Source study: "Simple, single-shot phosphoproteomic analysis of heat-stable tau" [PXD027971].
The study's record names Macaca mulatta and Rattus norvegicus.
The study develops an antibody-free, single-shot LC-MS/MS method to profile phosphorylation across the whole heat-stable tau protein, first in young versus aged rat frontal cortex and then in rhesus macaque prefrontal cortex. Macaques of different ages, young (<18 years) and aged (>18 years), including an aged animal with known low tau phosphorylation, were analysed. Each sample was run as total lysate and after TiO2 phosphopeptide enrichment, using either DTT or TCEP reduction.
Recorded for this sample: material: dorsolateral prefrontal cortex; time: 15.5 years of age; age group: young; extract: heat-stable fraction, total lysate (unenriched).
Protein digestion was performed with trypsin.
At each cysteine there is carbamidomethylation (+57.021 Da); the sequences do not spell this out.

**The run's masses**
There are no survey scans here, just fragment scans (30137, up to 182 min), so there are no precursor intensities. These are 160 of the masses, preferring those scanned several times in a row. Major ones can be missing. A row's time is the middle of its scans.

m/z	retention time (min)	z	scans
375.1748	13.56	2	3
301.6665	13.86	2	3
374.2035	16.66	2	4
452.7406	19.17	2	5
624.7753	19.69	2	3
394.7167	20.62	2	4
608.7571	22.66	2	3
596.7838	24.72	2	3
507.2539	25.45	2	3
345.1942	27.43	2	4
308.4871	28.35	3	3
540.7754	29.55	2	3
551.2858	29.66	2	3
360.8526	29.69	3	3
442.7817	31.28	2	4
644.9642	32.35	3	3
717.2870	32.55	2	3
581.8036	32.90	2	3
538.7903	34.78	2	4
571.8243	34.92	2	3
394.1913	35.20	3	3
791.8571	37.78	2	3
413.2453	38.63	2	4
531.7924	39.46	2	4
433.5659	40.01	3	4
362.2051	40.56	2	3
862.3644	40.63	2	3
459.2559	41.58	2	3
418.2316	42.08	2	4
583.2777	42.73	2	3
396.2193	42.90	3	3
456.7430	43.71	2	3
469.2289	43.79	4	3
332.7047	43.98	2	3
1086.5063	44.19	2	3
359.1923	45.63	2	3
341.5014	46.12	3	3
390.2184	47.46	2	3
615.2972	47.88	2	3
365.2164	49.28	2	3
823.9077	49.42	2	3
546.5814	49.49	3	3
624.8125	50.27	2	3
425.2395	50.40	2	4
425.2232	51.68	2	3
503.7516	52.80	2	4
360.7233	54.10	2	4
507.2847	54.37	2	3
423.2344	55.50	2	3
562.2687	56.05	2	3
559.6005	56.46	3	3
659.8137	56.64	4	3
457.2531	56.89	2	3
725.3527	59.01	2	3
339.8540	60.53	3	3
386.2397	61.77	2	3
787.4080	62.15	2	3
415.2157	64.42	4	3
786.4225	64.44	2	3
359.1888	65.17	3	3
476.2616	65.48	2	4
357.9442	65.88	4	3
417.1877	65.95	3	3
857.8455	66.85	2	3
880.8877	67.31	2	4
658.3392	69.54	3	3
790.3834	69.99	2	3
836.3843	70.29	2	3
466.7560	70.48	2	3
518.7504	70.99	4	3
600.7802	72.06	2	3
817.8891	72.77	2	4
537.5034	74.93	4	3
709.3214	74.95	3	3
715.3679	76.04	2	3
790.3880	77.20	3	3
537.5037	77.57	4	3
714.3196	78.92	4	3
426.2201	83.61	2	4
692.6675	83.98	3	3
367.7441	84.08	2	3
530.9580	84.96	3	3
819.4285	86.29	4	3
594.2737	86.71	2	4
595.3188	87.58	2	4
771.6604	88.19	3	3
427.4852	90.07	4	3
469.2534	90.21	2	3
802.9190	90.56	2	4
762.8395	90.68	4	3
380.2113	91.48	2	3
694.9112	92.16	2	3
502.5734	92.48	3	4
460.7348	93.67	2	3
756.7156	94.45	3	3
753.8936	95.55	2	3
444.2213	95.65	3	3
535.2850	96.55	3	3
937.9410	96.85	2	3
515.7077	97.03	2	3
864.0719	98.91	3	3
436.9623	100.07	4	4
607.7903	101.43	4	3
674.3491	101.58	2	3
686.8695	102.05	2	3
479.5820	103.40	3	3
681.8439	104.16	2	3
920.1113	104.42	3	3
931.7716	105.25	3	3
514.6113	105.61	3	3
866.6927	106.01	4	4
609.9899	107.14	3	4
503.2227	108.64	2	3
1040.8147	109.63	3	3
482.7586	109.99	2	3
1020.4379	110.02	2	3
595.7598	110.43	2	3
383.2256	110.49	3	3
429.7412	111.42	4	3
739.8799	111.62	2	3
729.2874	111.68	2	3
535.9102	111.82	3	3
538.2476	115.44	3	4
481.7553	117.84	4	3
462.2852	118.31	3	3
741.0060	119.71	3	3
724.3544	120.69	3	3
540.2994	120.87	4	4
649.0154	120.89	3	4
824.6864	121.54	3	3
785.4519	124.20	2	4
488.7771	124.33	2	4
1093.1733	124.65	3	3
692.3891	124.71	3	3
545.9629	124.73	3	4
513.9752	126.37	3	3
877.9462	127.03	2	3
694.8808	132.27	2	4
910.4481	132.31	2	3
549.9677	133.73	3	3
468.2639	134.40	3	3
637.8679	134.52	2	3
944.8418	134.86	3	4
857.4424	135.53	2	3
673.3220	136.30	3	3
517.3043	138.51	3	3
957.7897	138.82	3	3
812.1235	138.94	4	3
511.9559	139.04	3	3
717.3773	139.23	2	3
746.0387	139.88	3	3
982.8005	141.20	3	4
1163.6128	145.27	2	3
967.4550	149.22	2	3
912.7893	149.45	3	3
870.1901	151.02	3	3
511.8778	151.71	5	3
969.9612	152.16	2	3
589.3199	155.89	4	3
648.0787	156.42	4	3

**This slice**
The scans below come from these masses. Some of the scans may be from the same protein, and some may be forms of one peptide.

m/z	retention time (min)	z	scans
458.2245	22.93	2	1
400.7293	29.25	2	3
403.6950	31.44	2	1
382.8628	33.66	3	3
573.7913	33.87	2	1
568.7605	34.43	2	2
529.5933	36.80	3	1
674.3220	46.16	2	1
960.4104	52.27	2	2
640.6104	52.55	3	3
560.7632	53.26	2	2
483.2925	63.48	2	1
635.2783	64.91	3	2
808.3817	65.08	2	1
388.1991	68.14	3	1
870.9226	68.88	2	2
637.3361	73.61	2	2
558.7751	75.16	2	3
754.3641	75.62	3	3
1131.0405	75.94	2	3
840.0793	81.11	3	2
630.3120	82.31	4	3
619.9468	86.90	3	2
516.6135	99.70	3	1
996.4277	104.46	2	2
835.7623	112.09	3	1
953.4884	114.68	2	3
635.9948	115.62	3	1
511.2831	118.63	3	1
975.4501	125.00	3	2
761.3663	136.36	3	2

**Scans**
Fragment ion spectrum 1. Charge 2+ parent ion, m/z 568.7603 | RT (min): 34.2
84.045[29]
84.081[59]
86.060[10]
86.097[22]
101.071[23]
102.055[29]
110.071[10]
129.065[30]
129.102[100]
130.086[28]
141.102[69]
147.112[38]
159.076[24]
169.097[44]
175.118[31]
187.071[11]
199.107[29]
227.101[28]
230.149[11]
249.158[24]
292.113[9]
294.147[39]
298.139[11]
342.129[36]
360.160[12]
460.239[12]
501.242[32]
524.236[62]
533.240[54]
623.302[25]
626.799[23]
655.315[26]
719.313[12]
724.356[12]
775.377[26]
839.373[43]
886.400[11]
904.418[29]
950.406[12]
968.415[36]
Plausible peptides:
#1 APEDTVTEM(+15.99)K [99%]
Fragment matches: 129.102 y1-H2O, 141.102 a2, 524.236 y4, 84.081 immonium K-NH3, 533.240 y9++, 169.097 b2, 839.373 y7, 294.147 y2, 147.112 y1, 342.129 PED internal, 968.415 y8, 501.242 y9-CH4SO++, 102.055 immonium E, 904.418 y8-CH4SO, 84.045 immonium E-H2O, 199.107 PE-CO internal, 227.101 PE internal, 130.086 y1-NH3, 775.377 y7-CH4SO, 623.302 y5, 950.406 y8-H2O, 724.356 y6, 460.239 y4-CH4SO, 230.149 y2-CH4SO, 298.139 b3

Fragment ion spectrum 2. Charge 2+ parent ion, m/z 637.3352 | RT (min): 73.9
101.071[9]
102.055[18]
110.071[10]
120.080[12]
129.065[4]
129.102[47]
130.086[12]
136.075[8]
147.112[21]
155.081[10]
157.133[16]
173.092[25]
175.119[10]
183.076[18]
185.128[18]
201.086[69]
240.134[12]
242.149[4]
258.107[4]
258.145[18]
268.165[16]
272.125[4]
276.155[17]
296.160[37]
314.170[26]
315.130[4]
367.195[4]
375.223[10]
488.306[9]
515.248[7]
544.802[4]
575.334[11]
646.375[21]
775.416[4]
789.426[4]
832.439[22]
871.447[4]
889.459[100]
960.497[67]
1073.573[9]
Plausible peptides:
#1 EALAGGEASLVEK [99%]
Fragment matches: 889.459 y9, 201.086 b2, 960.497 y10, 129.102 y1-H2O, 296.160 b3-H2O, 314.170 b3, 173.092 a2, 832.439 y8, 147.112 y1, 646.375 y6, 183.076 b2-H2O, 185.128 AL internal, 102.055 a1, 258.145 y2-H2O, 276.155 y2, 157.133 AL-CO internal, 130.086 y1-NH3, 575.334 y5, 375.223 y3, 488.306 y4, 1073.573 y11, 101.071 AG-CO internal, 775.416 y7, 871.447 y9-H2O, 242.149 LAG internal, 129.065 AG internal, 367.195 b4-H2O, 315.130 AGGE internal, 258.107 GEA internal

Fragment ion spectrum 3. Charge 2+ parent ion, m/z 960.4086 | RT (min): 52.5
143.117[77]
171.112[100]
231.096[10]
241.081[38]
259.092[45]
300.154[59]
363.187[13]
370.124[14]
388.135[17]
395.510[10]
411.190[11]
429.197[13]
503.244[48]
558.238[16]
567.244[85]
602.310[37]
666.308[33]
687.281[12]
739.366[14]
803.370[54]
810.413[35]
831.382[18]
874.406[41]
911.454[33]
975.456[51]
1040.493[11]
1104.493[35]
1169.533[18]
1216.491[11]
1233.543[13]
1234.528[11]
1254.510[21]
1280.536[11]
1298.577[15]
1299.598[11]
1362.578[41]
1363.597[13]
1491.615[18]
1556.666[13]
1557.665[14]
Plausible peptides:
#1 AVEEEEEETAHVGM(+15.99)SEK [99%]
Fragment matches: 171.112 b2, 567.244 y5, 143.117 a2, 300.154 b3, 803.370 y7, 975.456 y9, 503.244 y5-CH4SO, 259.092 EE internal, 874.406 y8, 1362.578 y12, 241.081 EE-H2O internal, 602.310 y6-CH4SO, 810.413 y8-CH4SO, 1104.493 y10, 666.308 y6, 911.454 y9-CH4SO, 1254.510 b11, 1169.533 y11-CH4SO, 1491.615 y13, 388.135 EEE internal, 558.238 b5, 1298.577 y12-CH4SO, 1557.665 y14-CH4SO isotope, 739.366 y7-CH4SO, 370.124 EEE-H2O internal, 429.197 b4, 1233.543 y11, 363.187 y3, 1556.666 y14-CH4SO, 687.281 b6, 1040.493 y10-CH4SO, 411.190 b4-H2O, 231.096 ET internal

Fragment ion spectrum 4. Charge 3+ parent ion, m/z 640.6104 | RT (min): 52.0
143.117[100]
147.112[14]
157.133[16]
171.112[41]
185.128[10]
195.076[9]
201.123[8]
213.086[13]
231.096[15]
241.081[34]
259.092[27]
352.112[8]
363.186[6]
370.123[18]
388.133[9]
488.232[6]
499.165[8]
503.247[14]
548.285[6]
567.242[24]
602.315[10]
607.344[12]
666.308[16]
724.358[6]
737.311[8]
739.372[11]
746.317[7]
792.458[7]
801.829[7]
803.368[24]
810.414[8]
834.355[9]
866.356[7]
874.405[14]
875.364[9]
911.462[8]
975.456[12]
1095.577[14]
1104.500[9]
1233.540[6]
Same neutral mass as scan 3, at another charge and at about the same time. Shared peaks include scan 3's y3, y5, y6, y7, y8, y9, y10 and y11.
Plausible peptides:
#1 AVEEEEEETAHVGM(+15.99)SEK [99%]
Fragment matches: 143.117 a2, 171.112 b2, 241.081 EE-H2O internal, 259.092 EE internal, 567.242 y5, 803.368 y7, 370.123 EEE-H2O internal, 666.308 y6, 231.096 ET internal, 503.247 y5-CH4SO, 147.112 y1, 874.405 y8, 213.086 ET-H2O internal, 975.456 y9, 739.372 y7-CH4SO, 602.315 y6-CH4SO, 875.364 y15++, 1104.500 y10, 388.133 EEE internal, 810.414 y8-CH4SO, 911.462 y9-CH4SO, 737.311 y13-H2O++, 866.356 y15-H2O++, 801.829 y14-H2O++, 746.317 y13++, 488.232 y9++, 363.186 y3, 1233.540 y11

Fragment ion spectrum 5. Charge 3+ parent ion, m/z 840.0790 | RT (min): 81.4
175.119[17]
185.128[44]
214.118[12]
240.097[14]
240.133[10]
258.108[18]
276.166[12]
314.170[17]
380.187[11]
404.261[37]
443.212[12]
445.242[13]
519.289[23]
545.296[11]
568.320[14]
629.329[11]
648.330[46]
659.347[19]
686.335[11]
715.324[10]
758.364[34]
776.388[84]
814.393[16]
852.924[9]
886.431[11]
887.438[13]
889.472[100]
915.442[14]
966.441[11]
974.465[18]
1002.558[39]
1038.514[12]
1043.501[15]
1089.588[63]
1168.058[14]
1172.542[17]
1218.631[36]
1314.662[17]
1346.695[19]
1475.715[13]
Plausible peptides:
#1 ALEEKDQTQEQESLLQEDKTR [99%]
Fragment matches: 889.472 y7, 776.388 y6, 1089.588 y9, 648.330 y5, 185.128 b2, 1002.558 y8, 404.261 y3, 1218.631 y10, 519.289 y4, 1346.695 y11, 258.108 QE internal, 974.465 y16++, 314.170 b3, 175.119 y1, 1172.542 b10, 814.393 b7, 1043.501 b9, 240.097 QE-H2O internal, 915.442 b8, 445.242 y7++, 443.212 b4, 276.166 y2, 1038.514 y17++, 380.187 y6-NH3++, 545.296 y9++, 686.335 b6, 715.324 b12++, 852.924 y14++

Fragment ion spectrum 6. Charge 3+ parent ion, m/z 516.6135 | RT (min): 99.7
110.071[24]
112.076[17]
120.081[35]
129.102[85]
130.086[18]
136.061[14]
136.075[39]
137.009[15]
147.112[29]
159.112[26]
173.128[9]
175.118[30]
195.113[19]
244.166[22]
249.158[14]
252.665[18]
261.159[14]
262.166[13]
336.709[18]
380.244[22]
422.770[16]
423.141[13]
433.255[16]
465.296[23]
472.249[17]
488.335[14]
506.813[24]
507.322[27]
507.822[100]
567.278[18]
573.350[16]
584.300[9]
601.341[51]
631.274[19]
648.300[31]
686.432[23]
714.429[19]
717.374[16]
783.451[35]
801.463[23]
Plausible peptides:
#1 YRLPALSVQEM(+15.99)PK [99%]
Fragment matches: 129.102 y1-H2O, 601.341 b5, 136.075 immonium Y, 783.451 b7-H2O, 648.300 y5, 147.112 y1, 686.432 a6, 801.463 b7, 244.166 y2, 631.274 y5-NH3, 714.429 b6, 130.086 y1-NH3, 573.350 a5, 433.255 b3, 584.300 y5-CH4SO

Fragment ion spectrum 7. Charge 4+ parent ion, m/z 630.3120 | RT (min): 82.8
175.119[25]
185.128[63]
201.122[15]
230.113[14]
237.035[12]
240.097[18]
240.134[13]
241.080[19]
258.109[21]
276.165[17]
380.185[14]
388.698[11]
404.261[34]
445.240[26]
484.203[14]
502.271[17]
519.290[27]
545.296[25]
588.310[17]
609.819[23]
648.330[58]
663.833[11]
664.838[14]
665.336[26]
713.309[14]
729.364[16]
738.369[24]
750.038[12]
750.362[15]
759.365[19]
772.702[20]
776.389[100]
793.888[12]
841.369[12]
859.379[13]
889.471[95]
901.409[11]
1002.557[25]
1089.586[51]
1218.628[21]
The same neutral mass as scan 5, in a different charge state. Recurring here: scan 5's y5, y6, y7, y7++, y8, y9, y9++ and y10.
Plausible peptides:
#1 ALEEKDQTQEQESLLQEDKTR [99%]
Fragment matches: 776.389 y6, 889.471 y7, 185.128 b2, 648.330 y5, 1089.586 y9, 404.261 y3, 519.290 y4, 445.240 y7++, 665.336 y11-NH3++, 175.119 y1, 1002.557 y8, 545.296 y9++, 738.369 y12++, 609.819 y10++, 1218.628 y10, 258.109 QE internal, 759.365 y6-NH3, 240.097 QE-H2O internal, 276.165 y2, 729.364 y12-H2O++, 201.122 SL internal, 380.185 y6-NH3++, 664.838 y11-H2O++, 230.113 QT internal, 793.888 y13-NH3++, 388.698 y6++

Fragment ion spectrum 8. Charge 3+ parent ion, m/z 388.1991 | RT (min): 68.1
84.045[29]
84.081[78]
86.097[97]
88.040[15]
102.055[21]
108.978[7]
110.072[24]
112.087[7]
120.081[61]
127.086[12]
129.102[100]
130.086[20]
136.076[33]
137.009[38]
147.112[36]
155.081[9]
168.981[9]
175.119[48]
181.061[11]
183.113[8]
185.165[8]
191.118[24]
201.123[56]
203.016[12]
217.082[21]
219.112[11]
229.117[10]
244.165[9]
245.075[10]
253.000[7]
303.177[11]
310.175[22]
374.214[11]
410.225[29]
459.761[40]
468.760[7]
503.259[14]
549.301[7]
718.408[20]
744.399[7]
Plausible peptides:
#1 DEVLRYPDR [90%]
Fragment matches: 86.097 immonium L/I, 175.119 y1, 459.761 y7++, 136.076 immonium Y, 84.045 immonium E-H2O, 410.225 y6++, 217.082 a2, 102.055 immonium E, 88.040 a1, 245.075 b2, 112.087 immonium R-NH3

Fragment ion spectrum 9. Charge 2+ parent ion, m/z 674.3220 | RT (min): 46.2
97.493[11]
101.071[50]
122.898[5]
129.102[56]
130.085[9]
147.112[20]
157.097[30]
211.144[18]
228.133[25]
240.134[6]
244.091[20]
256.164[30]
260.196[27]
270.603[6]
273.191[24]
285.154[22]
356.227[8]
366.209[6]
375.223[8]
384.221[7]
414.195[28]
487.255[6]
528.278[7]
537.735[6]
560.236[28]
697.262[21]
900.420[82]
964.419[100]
Plausible peptides:
#1 VGVQPAVCM(+15.99)ENK [90%]
Fragment matches: 964.419 y8, 900.420 y8-CH4SO, 129.102 a2, 101.071 immonium Q, 157.097 b2, 256.164 b3, 228.133 VQ internal, 285.154 GVQ internal, 697.262 y5, 244.091 EN internal, 147.112 y1, 130.085 y1-NH3, 356.227 a4, 384.221 b4, 537.735 y9-H2O++, 366.209 b4-H2O

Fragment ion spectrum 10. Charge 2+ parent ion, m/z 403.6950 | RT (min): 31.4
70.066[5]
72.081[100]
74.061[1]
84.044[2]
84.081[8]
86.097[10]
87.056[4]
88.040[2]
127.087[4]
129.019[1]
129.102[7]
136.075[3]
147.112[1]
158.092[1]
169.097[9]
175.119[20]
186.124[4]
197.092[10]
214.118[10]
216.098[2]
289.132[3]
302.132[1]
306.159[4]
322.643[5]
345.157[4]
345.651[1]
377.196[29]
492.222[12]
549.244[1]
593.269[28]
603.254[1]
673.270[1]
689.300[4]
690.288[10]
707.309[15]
Plausible peptides:
#1 VNTDAMR [99%]
Fragment matches: 72.081 immonium V, 377.196 y3, 593.269 y5, 175.119 y1, 707.309 y6, 492.222 y4, 690.288 y6-NH3, 197.092 b2-NH3, 214.118 b2, 345.157 y6-H2O++, 186.124 a2, 87.056 immonium N, 689.300 y6-H2O, 306.159 y2, 289.132 y2-NH3, 216.098 NT internal, 88.040 immonium D, 345.651 y6-NH3++, 158.092 y1-NH3, 74.061 immonium T

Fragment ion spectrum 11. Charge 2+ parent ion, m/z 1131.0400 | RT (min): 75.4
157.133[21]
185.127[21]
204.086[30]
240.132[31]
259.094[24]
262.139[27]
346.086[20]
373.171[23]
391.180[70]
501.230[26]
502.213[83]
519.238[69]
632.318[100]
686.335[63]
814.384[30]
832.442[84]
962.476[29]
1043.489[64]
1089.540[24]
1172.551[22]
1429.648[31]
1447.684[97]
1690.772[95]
Against scan 5, this peptide measures about 257.15 Da lighter. The peaks in common include that scan's b2, b6, b7, b9 and b10. Moved by the same mass: that scan's y4 to 262.139 (y2 here), y5 to 391.180 (y3 here), y6 to 519.238 (y4 here), y7 to 632.318 (y5 here), y9 to 832.442 (y7 here).
Plausible peptides:
#1 ALEEKDQTQEQESLLQEDK [99%]
Fragment matches: 632.318 y5, 1447.684 y12, 1690.772 y14, 832.442 y7, 502.213 y4-NH3, 391.180 y3, 519.238 y4, 1043.489 b9, 686.335 b6, 1429.648 b12, 814.384 b7, 262.139 y2, 501.230 y4-H2O, 259.094 EE internal, 1089.540 y9, 373.171 y3-H2O, 1172.551 b10, 185.127 b2, 157.133 a2

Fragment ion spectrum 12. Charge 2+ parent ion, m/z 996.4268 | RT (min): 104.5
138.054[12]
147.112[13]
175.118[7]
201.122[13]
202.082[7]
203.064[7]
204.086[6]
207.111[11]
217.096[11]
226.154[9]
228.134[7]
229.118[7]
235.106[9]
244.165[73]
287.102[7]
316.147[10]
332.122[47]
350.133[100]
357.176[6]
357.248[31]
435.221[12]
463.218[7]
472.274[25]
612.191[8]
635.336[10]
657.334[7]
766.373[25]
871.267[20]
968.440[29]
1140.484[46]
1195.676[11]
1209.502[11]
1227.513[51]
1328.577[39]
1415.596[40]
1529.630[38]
Plausible peptides:
#1 FSDLNSTSGDSDMYDLPK [99%]
Fragment matches: 350.133 b3, 244.165 y2, 1227.513 y11, 332.122 b3-H2O, 1140.484 y10, 1415.596 y13, 1529.630 y14, 357.248 y3, 968.440 y8, 472.274 y4, 766.373 y6, 201.122 DL-CO internal, 147.112 y1, 435.221 a4, 217.096 b2-H2O, 207.111 a2, 1209.502 y11-H2O, 635.336 y5, 316.147 SDL internal, 235.106 b2, 226.154 y2-H2O, 229.118 DL internal, 203.064 SD internal, 228.134 LN internal, 463.218 b4, 202.082 NS internal

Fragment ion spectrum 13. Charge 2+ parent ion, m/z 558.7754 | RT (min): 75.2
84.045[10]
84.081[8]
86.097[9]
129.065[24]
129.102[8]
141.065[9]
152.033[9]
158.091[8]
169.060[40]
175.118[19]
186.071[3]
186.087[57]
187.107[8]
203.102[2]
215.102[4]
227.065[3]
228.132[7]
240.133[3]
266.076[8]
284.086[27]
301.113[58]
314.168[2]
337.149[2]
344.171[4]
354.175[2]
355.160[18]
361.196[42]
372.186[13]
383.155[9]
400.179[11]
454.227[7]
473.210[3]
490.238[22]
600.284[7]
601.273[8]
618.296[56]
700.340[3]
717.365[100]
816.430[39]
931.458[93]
Plausible peptides:
#1 GQDVVQEWR [99%]
Fragment matches: 717.365 y5, 931.458 y7, 301.113 b3, 186.087 b2, 618.296 y4, 361.196 y2, 169.060 b2-NH3, 816.430 y6, 284.086 b3-NH3, 490.238 y3, 175.118 y1, 372.186 a4, 400.179 b4, 84.045 immonium E-H2O, 383.155 b4-NH3, 601.273 y4-NH3, 158.091 a2, 187.107 DV-CO internal, 600.284 y4-H2O, 228.132 VQ internal, 344.171 y2-NH3, 215.102 DV internal, 473.210 y3-NH3, 700.340 y5-NH3, 314.168 DVV internal

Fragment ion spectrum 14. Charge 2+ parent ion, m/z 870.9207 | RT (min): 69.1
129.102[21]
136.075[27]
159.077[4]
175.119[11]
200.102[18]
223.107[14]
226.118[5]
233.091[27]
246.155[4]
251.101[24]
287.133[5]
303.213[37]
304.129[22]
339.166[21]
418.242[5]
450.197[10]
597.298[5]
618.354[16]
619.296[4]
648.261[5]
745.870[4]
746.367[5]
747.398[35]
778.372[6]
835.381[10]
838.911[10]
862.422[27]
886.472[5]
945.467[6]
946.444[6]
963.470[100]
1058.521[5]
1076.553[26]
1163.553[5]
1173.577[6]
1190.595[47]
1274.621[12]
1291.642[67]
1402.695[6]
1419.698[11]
Plausible peptides:
#1 YSAQTNITDESLDRK [99%]
Fragment matches: 963.470 y8, 1291.642 y11, 1190.595 y10, 303.213 y2, 747.398 y6, 862.422 y7, 233.091 b2-H2O, 136.075 immonium Y, 1076.553 y9, 251.101 b2, 304.129 b3-H2O, 129.102 y1-H2O, 200.102 AQ internal, 618.354 y5, 223.107 a2, 1274.621 y11-NH3, 1419.698 y12, 450.197 b4, 945.467 y8-H2O, 778.372 b7, 1173.577 y10-NH3, 946.444 y8-NH3, 287.133 SAQ internal, 746.367 y13++ isotope, 418.242 y3, 648.261 b6-NH3, 159.077 SA internal, 745.870 y13++

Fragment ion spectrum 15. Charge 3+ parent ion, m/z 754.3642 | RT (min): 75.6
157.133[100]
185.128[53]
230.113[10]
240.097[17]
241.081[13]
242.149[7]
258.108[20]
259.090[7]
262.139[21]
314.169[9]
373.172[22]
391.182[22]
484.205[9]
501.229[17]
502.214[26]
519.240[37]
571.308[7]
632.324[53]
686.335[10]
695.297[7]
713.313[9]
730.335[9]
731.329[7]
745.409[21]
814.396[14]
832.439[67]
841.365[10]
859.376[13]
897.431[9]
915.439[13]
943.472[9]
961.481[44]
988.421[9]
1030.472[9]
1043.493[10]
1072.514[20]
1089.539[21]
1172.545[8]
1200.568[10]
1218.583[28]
Same neutral mass as scan 11, in a different charge state and at about the same time. Shared peaks include that scan's b9, b10, y2, y3, y4, y5, y7 and y9.
Plausible peptides:
#1 ALEEKDQTQEQESLLQEDK [99%]
Fragment matches: 157.133 a2, 832.439 y7, 185.128 b2, 632.324 y5, 961.481 y8, 519.240 y4, 1218.583 y10, 502.214 y4-NH3, 373.172 y3-H2O, 391.182 y3, 1089.539 y9, 745.409 y6, 262.139 y2, 1072.514 y9-NH3, 258.108 QE internal, 240.097 QE-H2O internal, 501.229 y4-H2O, 814.396 b7, 241.081 EE-H2O internal, 915.439 b8, 1043.493 b9, 686.335 b6, 230.113 QT internal, 1200.568 y10-H2O, 943.472 y8-H2O, 897.431 b8-H2O, 1030.472 y17-NH3++, 314.169 b3, 1172.545 b10, 242.149 LQ internal, 571.308 b5, 259.090 EE internal

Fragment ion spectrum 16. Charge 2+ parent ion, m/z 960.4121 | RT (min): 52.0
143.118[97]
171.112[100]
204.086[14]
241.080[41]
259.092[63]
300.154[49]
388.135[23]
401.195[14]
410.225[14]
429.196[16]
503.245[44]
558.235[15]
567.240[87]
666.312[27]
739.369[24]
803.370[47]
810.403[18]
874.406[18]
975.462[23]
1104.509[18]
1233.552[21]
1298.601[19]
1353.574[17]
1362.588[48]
Same neutral mass as scan 4, at another charge and at about the same time. Recurring here: that scan's b2, y5, y6, y7, y8, y9 and y11.
Plausible peptides:
#1 AVEEEEEETAHVGM(+15.99)SEK [99%]
Fragment matches: 171.112 b2, 143.118 a2, 567.240 y5, 259.092 EE internal, 300.154 b3, 1362.588 y12, 803.370 y7, 503.245 y5-CH4SO, 241.080 EE-H2O internal, 666.312 y6, 739.369 y7-CH4SO, 975.462 y9, 388.135 EEE internal, 1233.552 y11, 874.406 y8, 810.403 y8-CH4SO, 1353.574 b12, 429.196 b4, 558.235 b5

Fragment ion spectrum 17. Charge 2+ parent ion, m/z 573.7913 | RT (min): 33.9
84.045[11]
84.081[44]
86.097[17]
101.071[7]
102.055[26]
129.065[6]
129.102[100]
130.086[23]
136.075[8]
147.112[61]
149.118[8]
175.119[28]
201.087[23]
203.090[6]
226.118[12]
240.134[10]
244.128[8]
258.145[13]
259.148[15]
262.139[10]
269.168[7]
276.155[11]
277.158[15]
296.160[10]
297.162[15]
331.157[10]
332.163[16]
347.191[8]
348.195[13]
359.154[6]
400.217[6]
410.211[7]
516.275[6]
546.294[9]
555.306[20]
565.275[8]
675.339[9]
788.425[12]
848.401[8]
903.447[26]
Plausible peptides:
#1 DKDLEQKDR [99%]
Fragment matches: 84.081 immonium K-NH3, 175.119 y1, 102.055 immonium E, 903.447 y7, 86.097 immonium L/I, 788.425 y6, 226.118 b2-H2O, 84.045 immonium E-H2O, 331.157 a3, 675.339 y5, 546.294 y4, 244.128 b2, 565.275 precursor-NH3++, 101.071 immonium Q, 516.275 y8++, 359.154 b3

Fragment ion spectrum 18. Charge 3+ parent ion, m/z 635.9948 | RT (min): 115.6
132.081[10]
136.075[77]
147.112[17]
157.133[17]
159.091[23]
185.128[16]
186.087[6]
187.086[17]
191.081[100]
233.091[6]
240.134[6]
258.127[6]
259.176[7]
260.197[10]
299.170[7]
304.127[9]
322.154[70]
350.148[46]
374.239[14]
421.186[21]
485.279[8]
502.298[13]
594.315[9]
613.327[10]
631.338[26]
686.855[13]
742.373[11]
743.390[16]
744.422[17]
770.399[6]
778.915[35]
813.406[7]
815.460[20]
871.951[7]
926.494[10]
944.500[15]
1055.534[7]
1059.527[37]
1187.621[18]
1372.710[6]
Plausible peptides:
#1 YWALGQKDEALEQNIK [99%]
Fragment matches: 136.075 immonium Y, 322.154 a2, 350.148 b2, 1059.527 y9, 778.915 y14++, 631.338 y5, 159.091 immonium W, 421.186 b3, 815.460 y7, 1187.621 y10, 744.422 y6, 147.112 y1, 157.133 AL-CO internal, 185.128 AL internal, 743.390 y13++, 944.500 y8, 374.239 y3, 502.298 y4, 686.855 y12++, 613.327 y5-H2O, 926.494 y8-H2O, 260.197 y2, 594.315 y10++, 871.951 y15++, 299.170 LGQ internal, 186.087 GQ internal, 770.399 y14-NH3++, 1372.710 y12

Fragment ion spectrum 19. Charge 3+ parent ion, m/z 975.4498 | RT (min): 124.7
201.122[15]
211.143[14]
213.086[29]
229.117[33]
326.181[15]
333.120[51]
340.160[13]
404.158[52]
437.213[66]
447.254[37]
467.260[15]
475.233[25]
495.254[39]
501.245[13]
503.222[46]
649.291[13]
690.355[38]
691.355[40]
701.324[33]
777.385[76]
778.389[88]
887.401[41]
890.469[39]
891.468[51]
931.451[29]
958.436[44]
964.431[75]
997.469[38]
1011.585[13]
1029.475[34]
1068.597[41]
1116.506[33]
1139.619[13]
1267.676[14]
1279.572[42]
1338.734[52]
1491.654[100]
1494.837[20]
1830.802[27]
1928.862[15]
Plausible peptides:
#1 M(+15.99)GQAVPAPTGAPPGGQPDYSAAWAEYYR [90%]
Fragment matches: 1491.654 y12, 964.431 y17++, 437.213 PPGGQ internal, 404.158 b4, 333.120 b3, 503.222 b5, 958.436 y7, 1279.572 y10, 887.401 y6, 495.254 PAPTGA internal, 997.469 b11, 1029.475 y8, 701.324 y5, 1116.506 y9, 213.086 PD internal, 1830.802 y16, 475.233 a5, 501.245 y3, 340.160 b4-CH4SO

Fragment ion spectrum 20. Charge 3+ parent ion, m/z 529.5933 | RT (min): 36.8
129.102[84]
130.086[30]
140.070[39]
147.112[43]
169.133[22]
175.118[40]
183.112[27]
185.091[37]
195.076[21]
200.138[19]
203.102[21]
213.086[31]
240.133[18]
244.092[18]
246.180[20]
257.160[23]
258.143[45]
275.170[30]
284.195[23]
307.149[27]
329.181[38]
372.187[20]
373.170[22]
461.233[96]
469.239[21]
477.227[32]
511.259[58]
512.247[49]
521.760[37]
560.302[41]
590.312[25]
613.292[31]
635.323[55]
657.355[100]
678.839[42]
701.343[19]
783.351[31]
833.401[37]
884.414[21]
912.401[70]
Plausible peptides:
#1 ETSPTREEPVGEQK [99%]
Fragment matches: 657.355 y6, 461.233 y4, 129.102 y1-H2O, 912.401 b8-H2O, 635.323 y11++, 512.247 REEP internal, 258.143 y2-NH3, 147.112 y1, 678.839 y12++, 560.302 y5, 329.181 y6++, 185.091 SP internal, 613.292 PTREE internal, 213.086 b2-H2O, 275.170 y2, 130.086 y1-NH3, 257.160 y2-H2O, 203.102 a2

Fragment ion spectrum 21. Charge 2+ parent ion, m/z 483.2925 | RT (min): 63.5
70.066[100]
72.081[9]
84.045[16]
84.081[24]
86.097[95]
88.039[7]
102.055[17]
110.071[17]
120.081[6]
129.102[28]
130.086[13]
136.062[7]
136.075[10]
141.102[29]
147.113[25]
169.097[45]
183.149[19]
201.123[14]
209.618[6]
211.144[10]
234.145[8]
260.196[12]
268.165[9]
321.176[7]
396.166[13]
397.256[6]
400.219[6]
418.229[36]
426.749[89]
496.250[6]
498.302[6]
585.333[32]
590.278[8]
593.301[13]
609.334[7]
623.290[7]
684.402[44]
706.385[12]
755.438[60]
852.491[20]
Plausible peptides:
#1 IPAVSTHIK [99%]
Fragment matches: 70.066 immonium P, 86.097 immonium L/I, 426.749 y8++, 755.438 y7, 169.097 PA internal, 684.402 y6, 585.333 y5, 141.102 PA-CO internal, 129.102 y1-H2O, 147.113 y1, 84.081 immonium K-NH3, 852.491 y8, 183.149 a2, 110.071 immonium H, 593.301 PAVSTH internal, 130.086 y1-NH3, 706.385 b7, 260.196 y2, 211.144 b2, 72.081 immonium V, 268.165 PAV internal, 498.302 y4, 397.256 y3

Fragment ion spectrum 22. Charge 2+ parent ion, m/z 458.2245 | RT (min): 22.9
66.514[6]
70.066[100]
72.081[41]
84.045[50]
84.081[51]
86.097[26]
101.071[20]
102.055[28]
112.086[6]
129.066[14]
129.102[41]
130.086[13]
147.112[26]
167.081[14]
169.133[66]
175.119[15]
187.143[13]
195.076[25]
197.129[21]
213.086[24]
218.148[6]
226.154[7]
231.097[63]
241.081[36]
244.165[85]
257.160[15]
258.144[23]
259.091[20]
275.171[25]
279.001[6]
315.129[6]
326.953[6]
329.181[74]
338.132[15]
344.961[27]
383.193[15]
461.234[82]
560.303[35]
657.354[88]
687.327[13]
Compared with scan 20, this peptide measures about 671.32 Da lighter. The peaks in common include scan 20's y1, y2, y4, y5, y6 and y6++.
Plausible peptides:
#1 EEPVGEQK [99%]
Fragment matches: 70.066 immonium P, 657.354 y6, 461.234 y4, 329.181 y6++, 169.133 PV-CO internal, 231.097 a2, 84.081 immonium K-NH3, 84.045 immonium E-H2O, 129.102 y1-H2O, 72.081 immonium V, 241.081 b2-H2O, 560.303 y5, 102.055 a1, 147.112 y1, 275.171 y2, 258.144 y2-NH3, 197.129 PV internal, 101.071 immonium Q, 259.091 b2, 338.132 b3-H2O, 383.193 EPVG internal, 257.160 y2-H2O, 130.086 y1-NH3, 315.129 GEQ internal

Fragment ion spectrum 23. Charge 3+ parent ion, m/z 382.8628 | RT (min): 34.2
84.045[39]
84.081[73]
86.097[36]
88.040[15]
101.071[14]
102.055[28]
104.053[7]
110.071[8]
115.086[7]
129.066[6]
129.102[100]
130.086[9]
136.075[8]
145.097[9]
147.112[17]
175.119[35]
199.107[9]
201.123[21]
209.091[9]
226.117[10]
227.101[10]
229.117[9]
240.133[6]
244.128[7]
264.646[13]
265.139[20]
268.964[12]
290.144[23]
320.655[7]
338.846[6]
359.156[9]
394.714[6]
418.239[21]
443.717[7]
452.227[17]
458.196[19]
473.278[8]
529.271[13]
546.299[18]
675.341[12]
The same neutral mass as scan 17, at another charge and at about the same time. Recurring here: scan 17's b2, b3, y1, y4 and y5.
Plausible peptides:
#1 DKDLEQKDR [98%]
Fragment matches: 84.081 immonium K-NH3, 84.045 immonium E-H2O, 86.097 immonium L/I, 175.119 y1, 102.055 immonium E, 290.144 y2, 418.239 y3, 265.139 y4-NH3++, 546.299 y4, 452.227 y7++, 88.040 a1, 101.071 immonium Q, 264.646 y4-H2O++, 529.271 y4-NH3, 675.341 y5, 227.101 b2-NH3, 226.117 b2-H2O, 359.156 b3, 443.717 y7-NH3++, 244.128 b2, 394.714 y6++

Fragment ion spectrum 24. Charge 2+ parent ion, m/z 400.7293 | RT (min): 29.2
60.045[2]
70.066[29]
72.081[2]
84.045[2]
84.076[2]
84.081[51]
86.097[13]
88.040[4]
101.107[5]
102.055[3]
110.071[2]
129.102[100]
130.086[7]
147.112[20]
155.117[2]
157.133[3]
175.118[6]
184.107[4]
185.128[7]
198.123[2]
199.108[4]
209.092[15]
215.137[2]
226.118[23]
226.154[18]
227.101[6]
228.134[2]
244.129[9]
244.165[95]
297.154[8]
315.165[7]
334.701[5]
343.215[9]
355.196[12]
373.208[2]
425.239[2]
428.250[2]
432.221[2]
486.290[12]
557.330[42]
Plausible peptides:
#1 DKALEPK [99%]
Fragment matches: 129.102 y1-H2O, 244.165 y2, 84.081 immonium K-NH3, 557.330 y5, 70.066 immonium P, 226.118 b2-H2O, 147.112 y1, 226.154 y2-H2O, 86.097 immonium L/I, 355.196 y3-H2O, 486.290 y4, 244.129 b2, 343.215 y6++, 297.154 b3-H2O, 315.165 b3, 130.086 y1-NH3, 185.128 AL internal, 227.101 b2-NH3, 334.701 y6-NH3++, 101.107 immonium K, 88.040 a1, 102.055 immonium E, 157.133 AL-CO internal, 84.045 immonium E-H2O, 428.250 b4, 373.208 y3

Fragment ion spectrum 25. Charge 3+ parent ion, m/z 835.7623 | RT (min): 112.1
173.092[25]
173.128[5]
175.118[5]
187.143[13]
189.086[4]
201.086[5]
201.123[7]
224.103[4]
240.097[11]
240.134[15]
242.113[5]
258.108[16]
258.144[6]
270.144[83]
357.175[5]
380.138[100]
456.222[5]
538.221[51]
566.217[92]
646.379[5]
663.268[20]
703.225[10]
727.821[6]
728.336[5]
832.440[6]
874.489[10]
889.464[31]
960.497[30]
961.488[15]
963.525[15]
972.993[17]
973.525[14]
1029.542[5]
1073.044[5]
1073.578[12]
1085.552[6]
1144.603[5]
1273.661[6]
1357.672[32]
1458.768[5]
Against scan 2, the neutral mass is about 1231.61 Da heavier. Shared peaks include that scan's y6, y8, y9, y10 and y11.
Plausible peptides:
#1 ATSTSISGAGDVGKEALAGGEASLVEK [90%]
Fragment matches: 889.464 y9, 960.497 y10, 173.092 b2, 972.993 y21++, 258.108 GEA internal, 1073.578 y11, 240.097 GEA-H2O internal, 258.144 y2-H2O, 1273.661 y13, 832.440 y8, 1144.603 y12, 242.113 b3-H2O, 646.379 y6, 1029.542 y22++, 1458.768 y15, 1073.044 y23++

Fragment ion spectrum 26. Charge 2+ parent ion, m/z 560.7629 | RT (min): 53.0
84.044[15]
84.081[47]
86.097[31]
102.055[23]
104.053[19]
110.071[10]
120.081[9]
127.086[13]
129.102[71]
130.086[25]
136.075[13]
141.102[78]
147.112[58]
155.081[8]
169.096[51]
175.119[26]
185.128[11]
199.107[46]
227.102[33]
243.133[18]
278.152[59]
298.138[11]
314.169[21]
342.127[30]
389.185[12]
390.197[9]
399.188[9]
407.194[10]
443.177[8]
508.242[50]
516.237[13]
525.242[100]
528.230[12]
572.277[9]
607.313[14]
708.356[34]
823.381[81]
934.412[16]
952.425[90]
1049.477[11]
Compared with scan 1, this peptide measures about 15.99 Da lighter. The peaks in common include that scan's b2, b3 and y1. Shifted by that mass: that scan's y2 to 278.152, y4 to 508.242, y5 to 607.313, y6 to 708.356, y7 to 823.381.
Plausible peptides:
#1 APEDTVTEMK [99%]
Fragment matches: 525.242 y9++, 952.425 y8, 823.381 y7, 141.102 a2, 129.102 y1-H2O, 278.152 y2, 147.112 y1, 169.096 b2, 508.242 y4, 84.081 immonium K-NH3, 199.107 PE-CO internal, 708.356 y6, 227.102 PE internal, 342.127 PED internal, 130.086 y1-NH3, 102.055 immonium E, 104.053 immonium M, 934.412 y8-H2O, 84.044 immonium E-H2O, 607.313 y5, 516.237 y9-H2O++, 389.185 y3-H2O, 298.138 b3, 1049.477 y9, 407.194 y3, 443.177 PEDT internal

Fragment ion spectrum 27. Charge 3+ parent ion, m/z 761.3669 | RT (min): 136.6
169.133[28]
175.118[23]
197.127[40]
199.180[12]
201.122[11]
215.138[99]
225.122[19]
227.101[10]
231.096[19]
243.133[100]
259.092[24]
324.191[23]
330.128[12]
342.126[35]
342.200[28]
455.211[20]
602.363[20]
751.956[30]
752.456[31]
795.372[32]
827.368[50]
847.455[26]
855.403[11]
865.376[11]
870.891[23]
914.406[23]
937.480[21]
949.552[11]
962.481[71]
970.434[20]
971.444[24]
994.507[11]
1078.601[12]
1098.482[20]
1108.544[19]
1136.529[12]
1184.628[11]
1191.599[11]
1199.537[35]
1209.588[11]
Plausible peptides:
#1 ELVLSSPEDLTQDFEEM(+15.99)KR [99%]
Fragment matches: 243.133 b2, 215.138 a2, 827.368 y13++, 1199.537 y9, 795.372 y13-CH4SO++, 342.200 b3, 971.444 y7 isotope, 259.092 EE internal, 324.191 b3-H2O, 175.118 y1, 914.406 y15++, 870.891 y14++, 1098.482 y8, 970.434 y7, 455.211 PEDL internal, 225.122 b2-H2O, 231.096 EE-CO internal, 855.403 y6, 201.122 LS internal, 1184.628 b11, 227.101 PE internal

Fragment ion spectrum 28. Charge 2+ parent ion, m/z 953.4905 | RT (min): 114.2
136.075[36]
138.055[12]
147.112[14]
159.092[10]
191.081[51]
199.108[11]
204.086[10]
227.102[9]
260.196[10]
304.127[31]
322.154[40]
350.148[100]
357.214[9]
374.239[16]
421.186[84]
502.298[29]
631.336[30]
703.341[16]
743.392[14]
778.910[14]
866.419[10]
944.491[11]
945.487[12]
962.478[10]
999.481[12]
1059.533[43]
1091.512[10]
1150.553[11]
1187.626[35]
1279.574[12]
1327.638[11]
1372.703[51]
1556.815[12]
Same neutral mass as scan 18, at another charge. Shared peaks include that scan's y4, y5, y8, y9, y10, y12, y13++ and y14++.
Plausible peptides:
#1 YWALGQKDEALEQNIK [99%]
Fragment matches: 350.148 b2, 421.186 b3, 1372.703 y12, 1059.533 y9, 322.154 a2, 136.075 immonium Y, 1187.626 y10, 631.336 y5, 502.298 y4, 374.239 y3, 147.112 y1, 743.392 y13++, 778.910 y14++, 945.487 y8 isotope, 1556.815 y14, 944.491 y8, 260.196 y2, 1091.512 b9, 159.092 immonium W, 962.478 b8, 357.214 y3-NH3

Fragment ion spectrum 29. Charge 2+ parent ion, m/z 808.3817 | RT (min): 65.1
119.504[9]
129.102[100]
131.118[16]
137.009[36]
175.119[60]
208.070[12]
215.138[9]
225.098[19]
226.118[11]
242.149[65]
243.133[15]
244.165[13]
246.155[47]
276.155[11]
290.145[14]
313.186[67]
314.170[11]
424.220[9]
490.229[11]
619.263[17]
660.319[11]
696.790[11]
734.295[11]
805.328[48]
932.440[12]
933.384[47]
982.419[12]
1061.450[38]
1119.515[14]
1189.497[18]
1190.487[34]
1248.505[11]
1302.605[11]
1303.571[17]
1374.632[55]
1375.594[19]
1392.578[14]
Plausible peptides:
#1 IQALQ(+0.98)QQADEAEDR [98%]
Fragment matches: 313.186 b3, 242.149 b2, 175.119 y1, 1374.632 y12, 805.328 y7, 933.384 y8, 1061.450 y9, 1190.487 y10, 1303.571 y11, 619.263 y5, 243.133 LQ(+0.98) internal, 290.145 y2, 734.295 y6, 314.170 ALQ(+0.98) internal, 490.229 y4, 215.138 LQ(+0.98)-CO internal

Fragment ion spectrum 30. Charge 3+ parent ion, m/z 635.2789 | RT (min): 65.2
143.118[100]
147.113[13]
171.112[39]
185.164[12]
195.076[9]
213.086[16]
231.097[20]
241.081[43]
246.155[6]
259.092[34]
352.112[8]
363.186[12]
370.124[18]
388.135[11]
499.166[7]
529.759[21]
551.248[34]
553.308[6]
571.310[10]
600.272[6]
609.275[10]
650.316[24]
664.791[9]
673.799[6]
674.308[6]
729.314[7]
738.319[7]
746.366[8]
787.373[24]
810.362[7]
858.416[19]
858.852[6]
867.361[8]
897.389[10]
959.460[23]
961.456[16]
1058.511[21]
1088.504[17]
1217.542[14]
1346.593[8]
Against scan 3, this peptide measures about 15.99 Da lighter. Shared peaks include that scan's b2 and y3. Moved by the same mass: that scan's y5 to 551.248, y6 to 650.316, y7 to 787.373, y8 to 858.416, y9 to 959.460.
Plausible peptides:
#1 AVEEEEEETAHVGMSEK [99%]
Fragment matches: 143.118 a2, 241.081 EE-H2O internal, 171.112 b2, 259.092 EE internal, 551.248 y5, 650.316 y6, 787.373 y7, 959.460 y9, 231.097 ET internal, 858.416 y8, 370.124 EEE-H2O internal, 1088.504 y10, 213.086 ET-H2O internal, 1217.542 y11, 147.113 y1, 363.186 y3, 388.135 EEE internal, 609.275 y11++, 664.791 y12-H2O++, 867.361 y15++, 1346.593 y12, 729.314 y13-H2O++, 738.319 y13++, 858.852 y15-NH3++, 600.272 y11-H2O++, 673.799 y12++

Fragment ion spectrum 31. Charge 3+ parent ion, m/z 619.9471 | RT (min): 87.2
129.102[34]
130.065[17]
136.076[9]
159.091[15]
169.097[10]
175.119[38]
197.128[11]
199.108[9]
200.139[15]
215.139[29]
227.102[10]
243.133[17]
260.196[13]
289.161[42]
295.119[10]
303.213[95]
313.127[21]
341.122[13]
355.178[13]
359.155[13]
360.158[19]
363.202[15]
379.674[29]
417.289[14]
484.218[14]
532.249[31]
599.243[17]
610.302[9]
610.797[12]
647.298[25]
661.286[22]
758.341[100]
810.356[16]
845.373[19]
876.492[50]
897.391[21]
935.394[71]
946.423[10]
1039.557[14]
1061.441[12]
Plausible peptides:
#1 ELAPAWEDTSPEQDNR [99%]
Fragment matches: 758.341 y6, 289.161 y2, 175.119 y1, 532.249 y4, 215.139 a2, 379.674 y6++, 661.286 y5, 845.373 y7, 599.243 PAWED internal, 243.133 b2, 159.091 immonium W, 484.218 PAWE internal, 355.178 PAW internal, 1061.441 y9, 946.423 y8

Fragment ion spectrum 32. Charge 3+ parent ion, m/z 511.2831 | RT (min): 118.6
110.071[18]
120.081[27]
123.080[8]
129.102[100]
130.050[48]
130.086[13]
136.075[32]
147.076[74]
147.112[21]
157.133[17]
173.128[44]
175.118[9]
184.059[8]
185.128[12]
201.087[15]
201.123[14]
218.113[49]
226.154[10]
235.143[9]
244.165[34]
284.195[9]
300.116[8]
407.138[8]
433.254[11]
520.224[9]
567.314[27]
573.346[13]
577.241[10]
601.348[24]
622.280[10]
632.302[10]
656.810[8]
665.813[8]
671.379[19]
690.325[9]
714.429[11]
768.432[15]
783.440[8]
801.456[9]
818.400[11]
Against scan 6, the neutral mass is about 15.99 Da lighter. The peaks in common include that scan's b3, b5, b6, b7, y1 and y2. Shifted by that mass: that scan's y5 to 632.302.
Plausible peptides:
#1 YRLPALSVQEMPK [99%]
Fragment matches: 129.102 y1-H2O, 244.165 y2, 136.075 immonium Y, 601.348 b5, 147.112 y1, 573.346 a5, 130.086 y1-NH3, 714.429 b6, 818.400 y7, 433.254 b3, 226.154 y2-H2O, 632.302 y5, 801.456 b7, 783.440 b7-H2O

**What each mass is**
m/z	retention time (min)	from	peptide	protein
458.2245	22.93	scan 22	EEPVGEQK	Microtubule associated protein 1A (G7MX09)
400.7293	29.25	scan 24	DKALEPK	Microtubule associated protein 1A (G7MX09)
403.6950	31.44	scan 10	VNTDAMR	NEFH
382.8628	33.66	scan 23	DKDLEQKDR	Microtubule associated protein 1A (G7MX09)
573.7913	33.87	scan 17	DKDLEQKDR	Microtubule associated protein 1A (G7MX09)
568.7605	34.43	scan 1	APEDTVTEM(+15.99)K	Microtubule associated protein 1A (G7MX09)
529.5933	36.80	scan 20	ETSPTREEPVGEQK	Microtubule associated protein 1A (G7MX09)
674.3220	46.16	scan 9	VGVQPAVCM(+15.99)ENK	MAP7D2
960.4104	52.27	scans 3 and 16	AVEEEEEETAHVGM(+15.99)SEK	Microtubule associated protein 1A (G7MX09)
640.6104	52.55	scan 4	AVEEEEEETAHVGM(+15.99)SEK	Microtubule associated protein 1A (G7MX09)
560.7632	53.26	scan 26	APEDTVTEMK	Microtubule associated protein 1A (G7MX09)
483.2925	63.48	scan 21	IPAVSTHIK	NEFH
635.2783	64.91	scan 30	AVEEEEEETAHVGMSEK	Microtubule associated protein 1A (G7MX09)
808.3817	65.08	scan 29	IQALQ(+0.98)QQADEAEDR	Tropomyosin alpha-4 chain (A0A5F8APT4)
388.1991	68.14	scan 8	DEVLRYPDR	Microtubule associated protein 1A (G7MX09)
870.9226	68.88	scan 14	YSAQTNITDESLDRK	Microtubule associated protein 1A (G7MX09)
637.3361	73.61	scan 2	EALAGGEASLVEK	MAP7D2
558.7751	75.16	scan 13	GQDVVQEWR	Microtubule associated protein 1A (G7MX09)
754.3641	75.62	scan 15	ALEEKDQTQEQESLLQEDK	Microtubule associated protein 1A (G7MX09)
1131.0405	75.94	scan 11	ALEEKDQTQEQESLLQEDK	Microtubule associated protein 1A (G7MX09)
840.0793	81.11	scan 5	ALEEKDQTQEQESLLQEDKTR	Microtubule associated protein 1A (G7MX09)
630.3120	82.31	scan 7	ALEEKDQTQEQESLLQEDKTR	Microtubule associated protein 1A (G7MX09)
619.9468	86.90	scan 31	ELAPAWEDTSPEQDNR	Microtubule associated protein 1A (G7MX09)
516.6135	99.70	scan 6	YRLPALSVQEM(+15.99)PK	MAP7D2
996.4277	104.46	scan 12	FSDLNSTSGDSDMYDLPK	EMD
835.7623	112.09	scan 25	ATSTSISGAGDVGKEALAGGEASLVEK	MAP7D2
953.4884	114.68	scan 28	YWALGQKDEALEQNIK	Microtubule associated protein 1A (G7MX09)
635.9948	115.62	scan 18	YWALGQKDEALEQNIK	Microtubule associated protein 1A (G7MX09)
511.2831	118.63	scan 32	YRLPALSVQEMPK	MAP7D2
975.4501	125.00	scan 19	M(+15.99)GQAVPAPTGAPPGGQPDYSAAWAEYYR	FUBP1
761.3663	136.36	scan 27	ELVLSSPEDLTQDFEEM(+15.99)KR	Microtubule associated protein 1A (G7MX09)

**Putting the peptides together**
- Scans 1, 3, 4, 5, 7, 8, 11, 13, 14, 15, 16, 17, 18, 20, 22, 23, 24, 26, 27, 28, 30 and 31: 14 peptides of Microtubule associated protein 1A (EGK_17426, G7MX09). These scans cover residues 760-778, 1175-1191, 1373-1381, 1511-1525, 1665-1671, 1756-1764, 1791-1800, 1836-1872 and 1924-1962 of its 2992 residues.
- Scans 2, 6, 9, 25 and 32: 4 peptides of MAP7 domain containing 2 (MAP7D2, A0A1D5Q3T0). These scans cover residues 253-279, 343-355 and 595-606 of its 760 residues.
- Scans 10 and 21: 2 peptides of Neurofilament heavy polypeptide (NEFH, A0A5F7ZGF5). These scans cover residues 306-312 and 429-437 of its 1017 residues.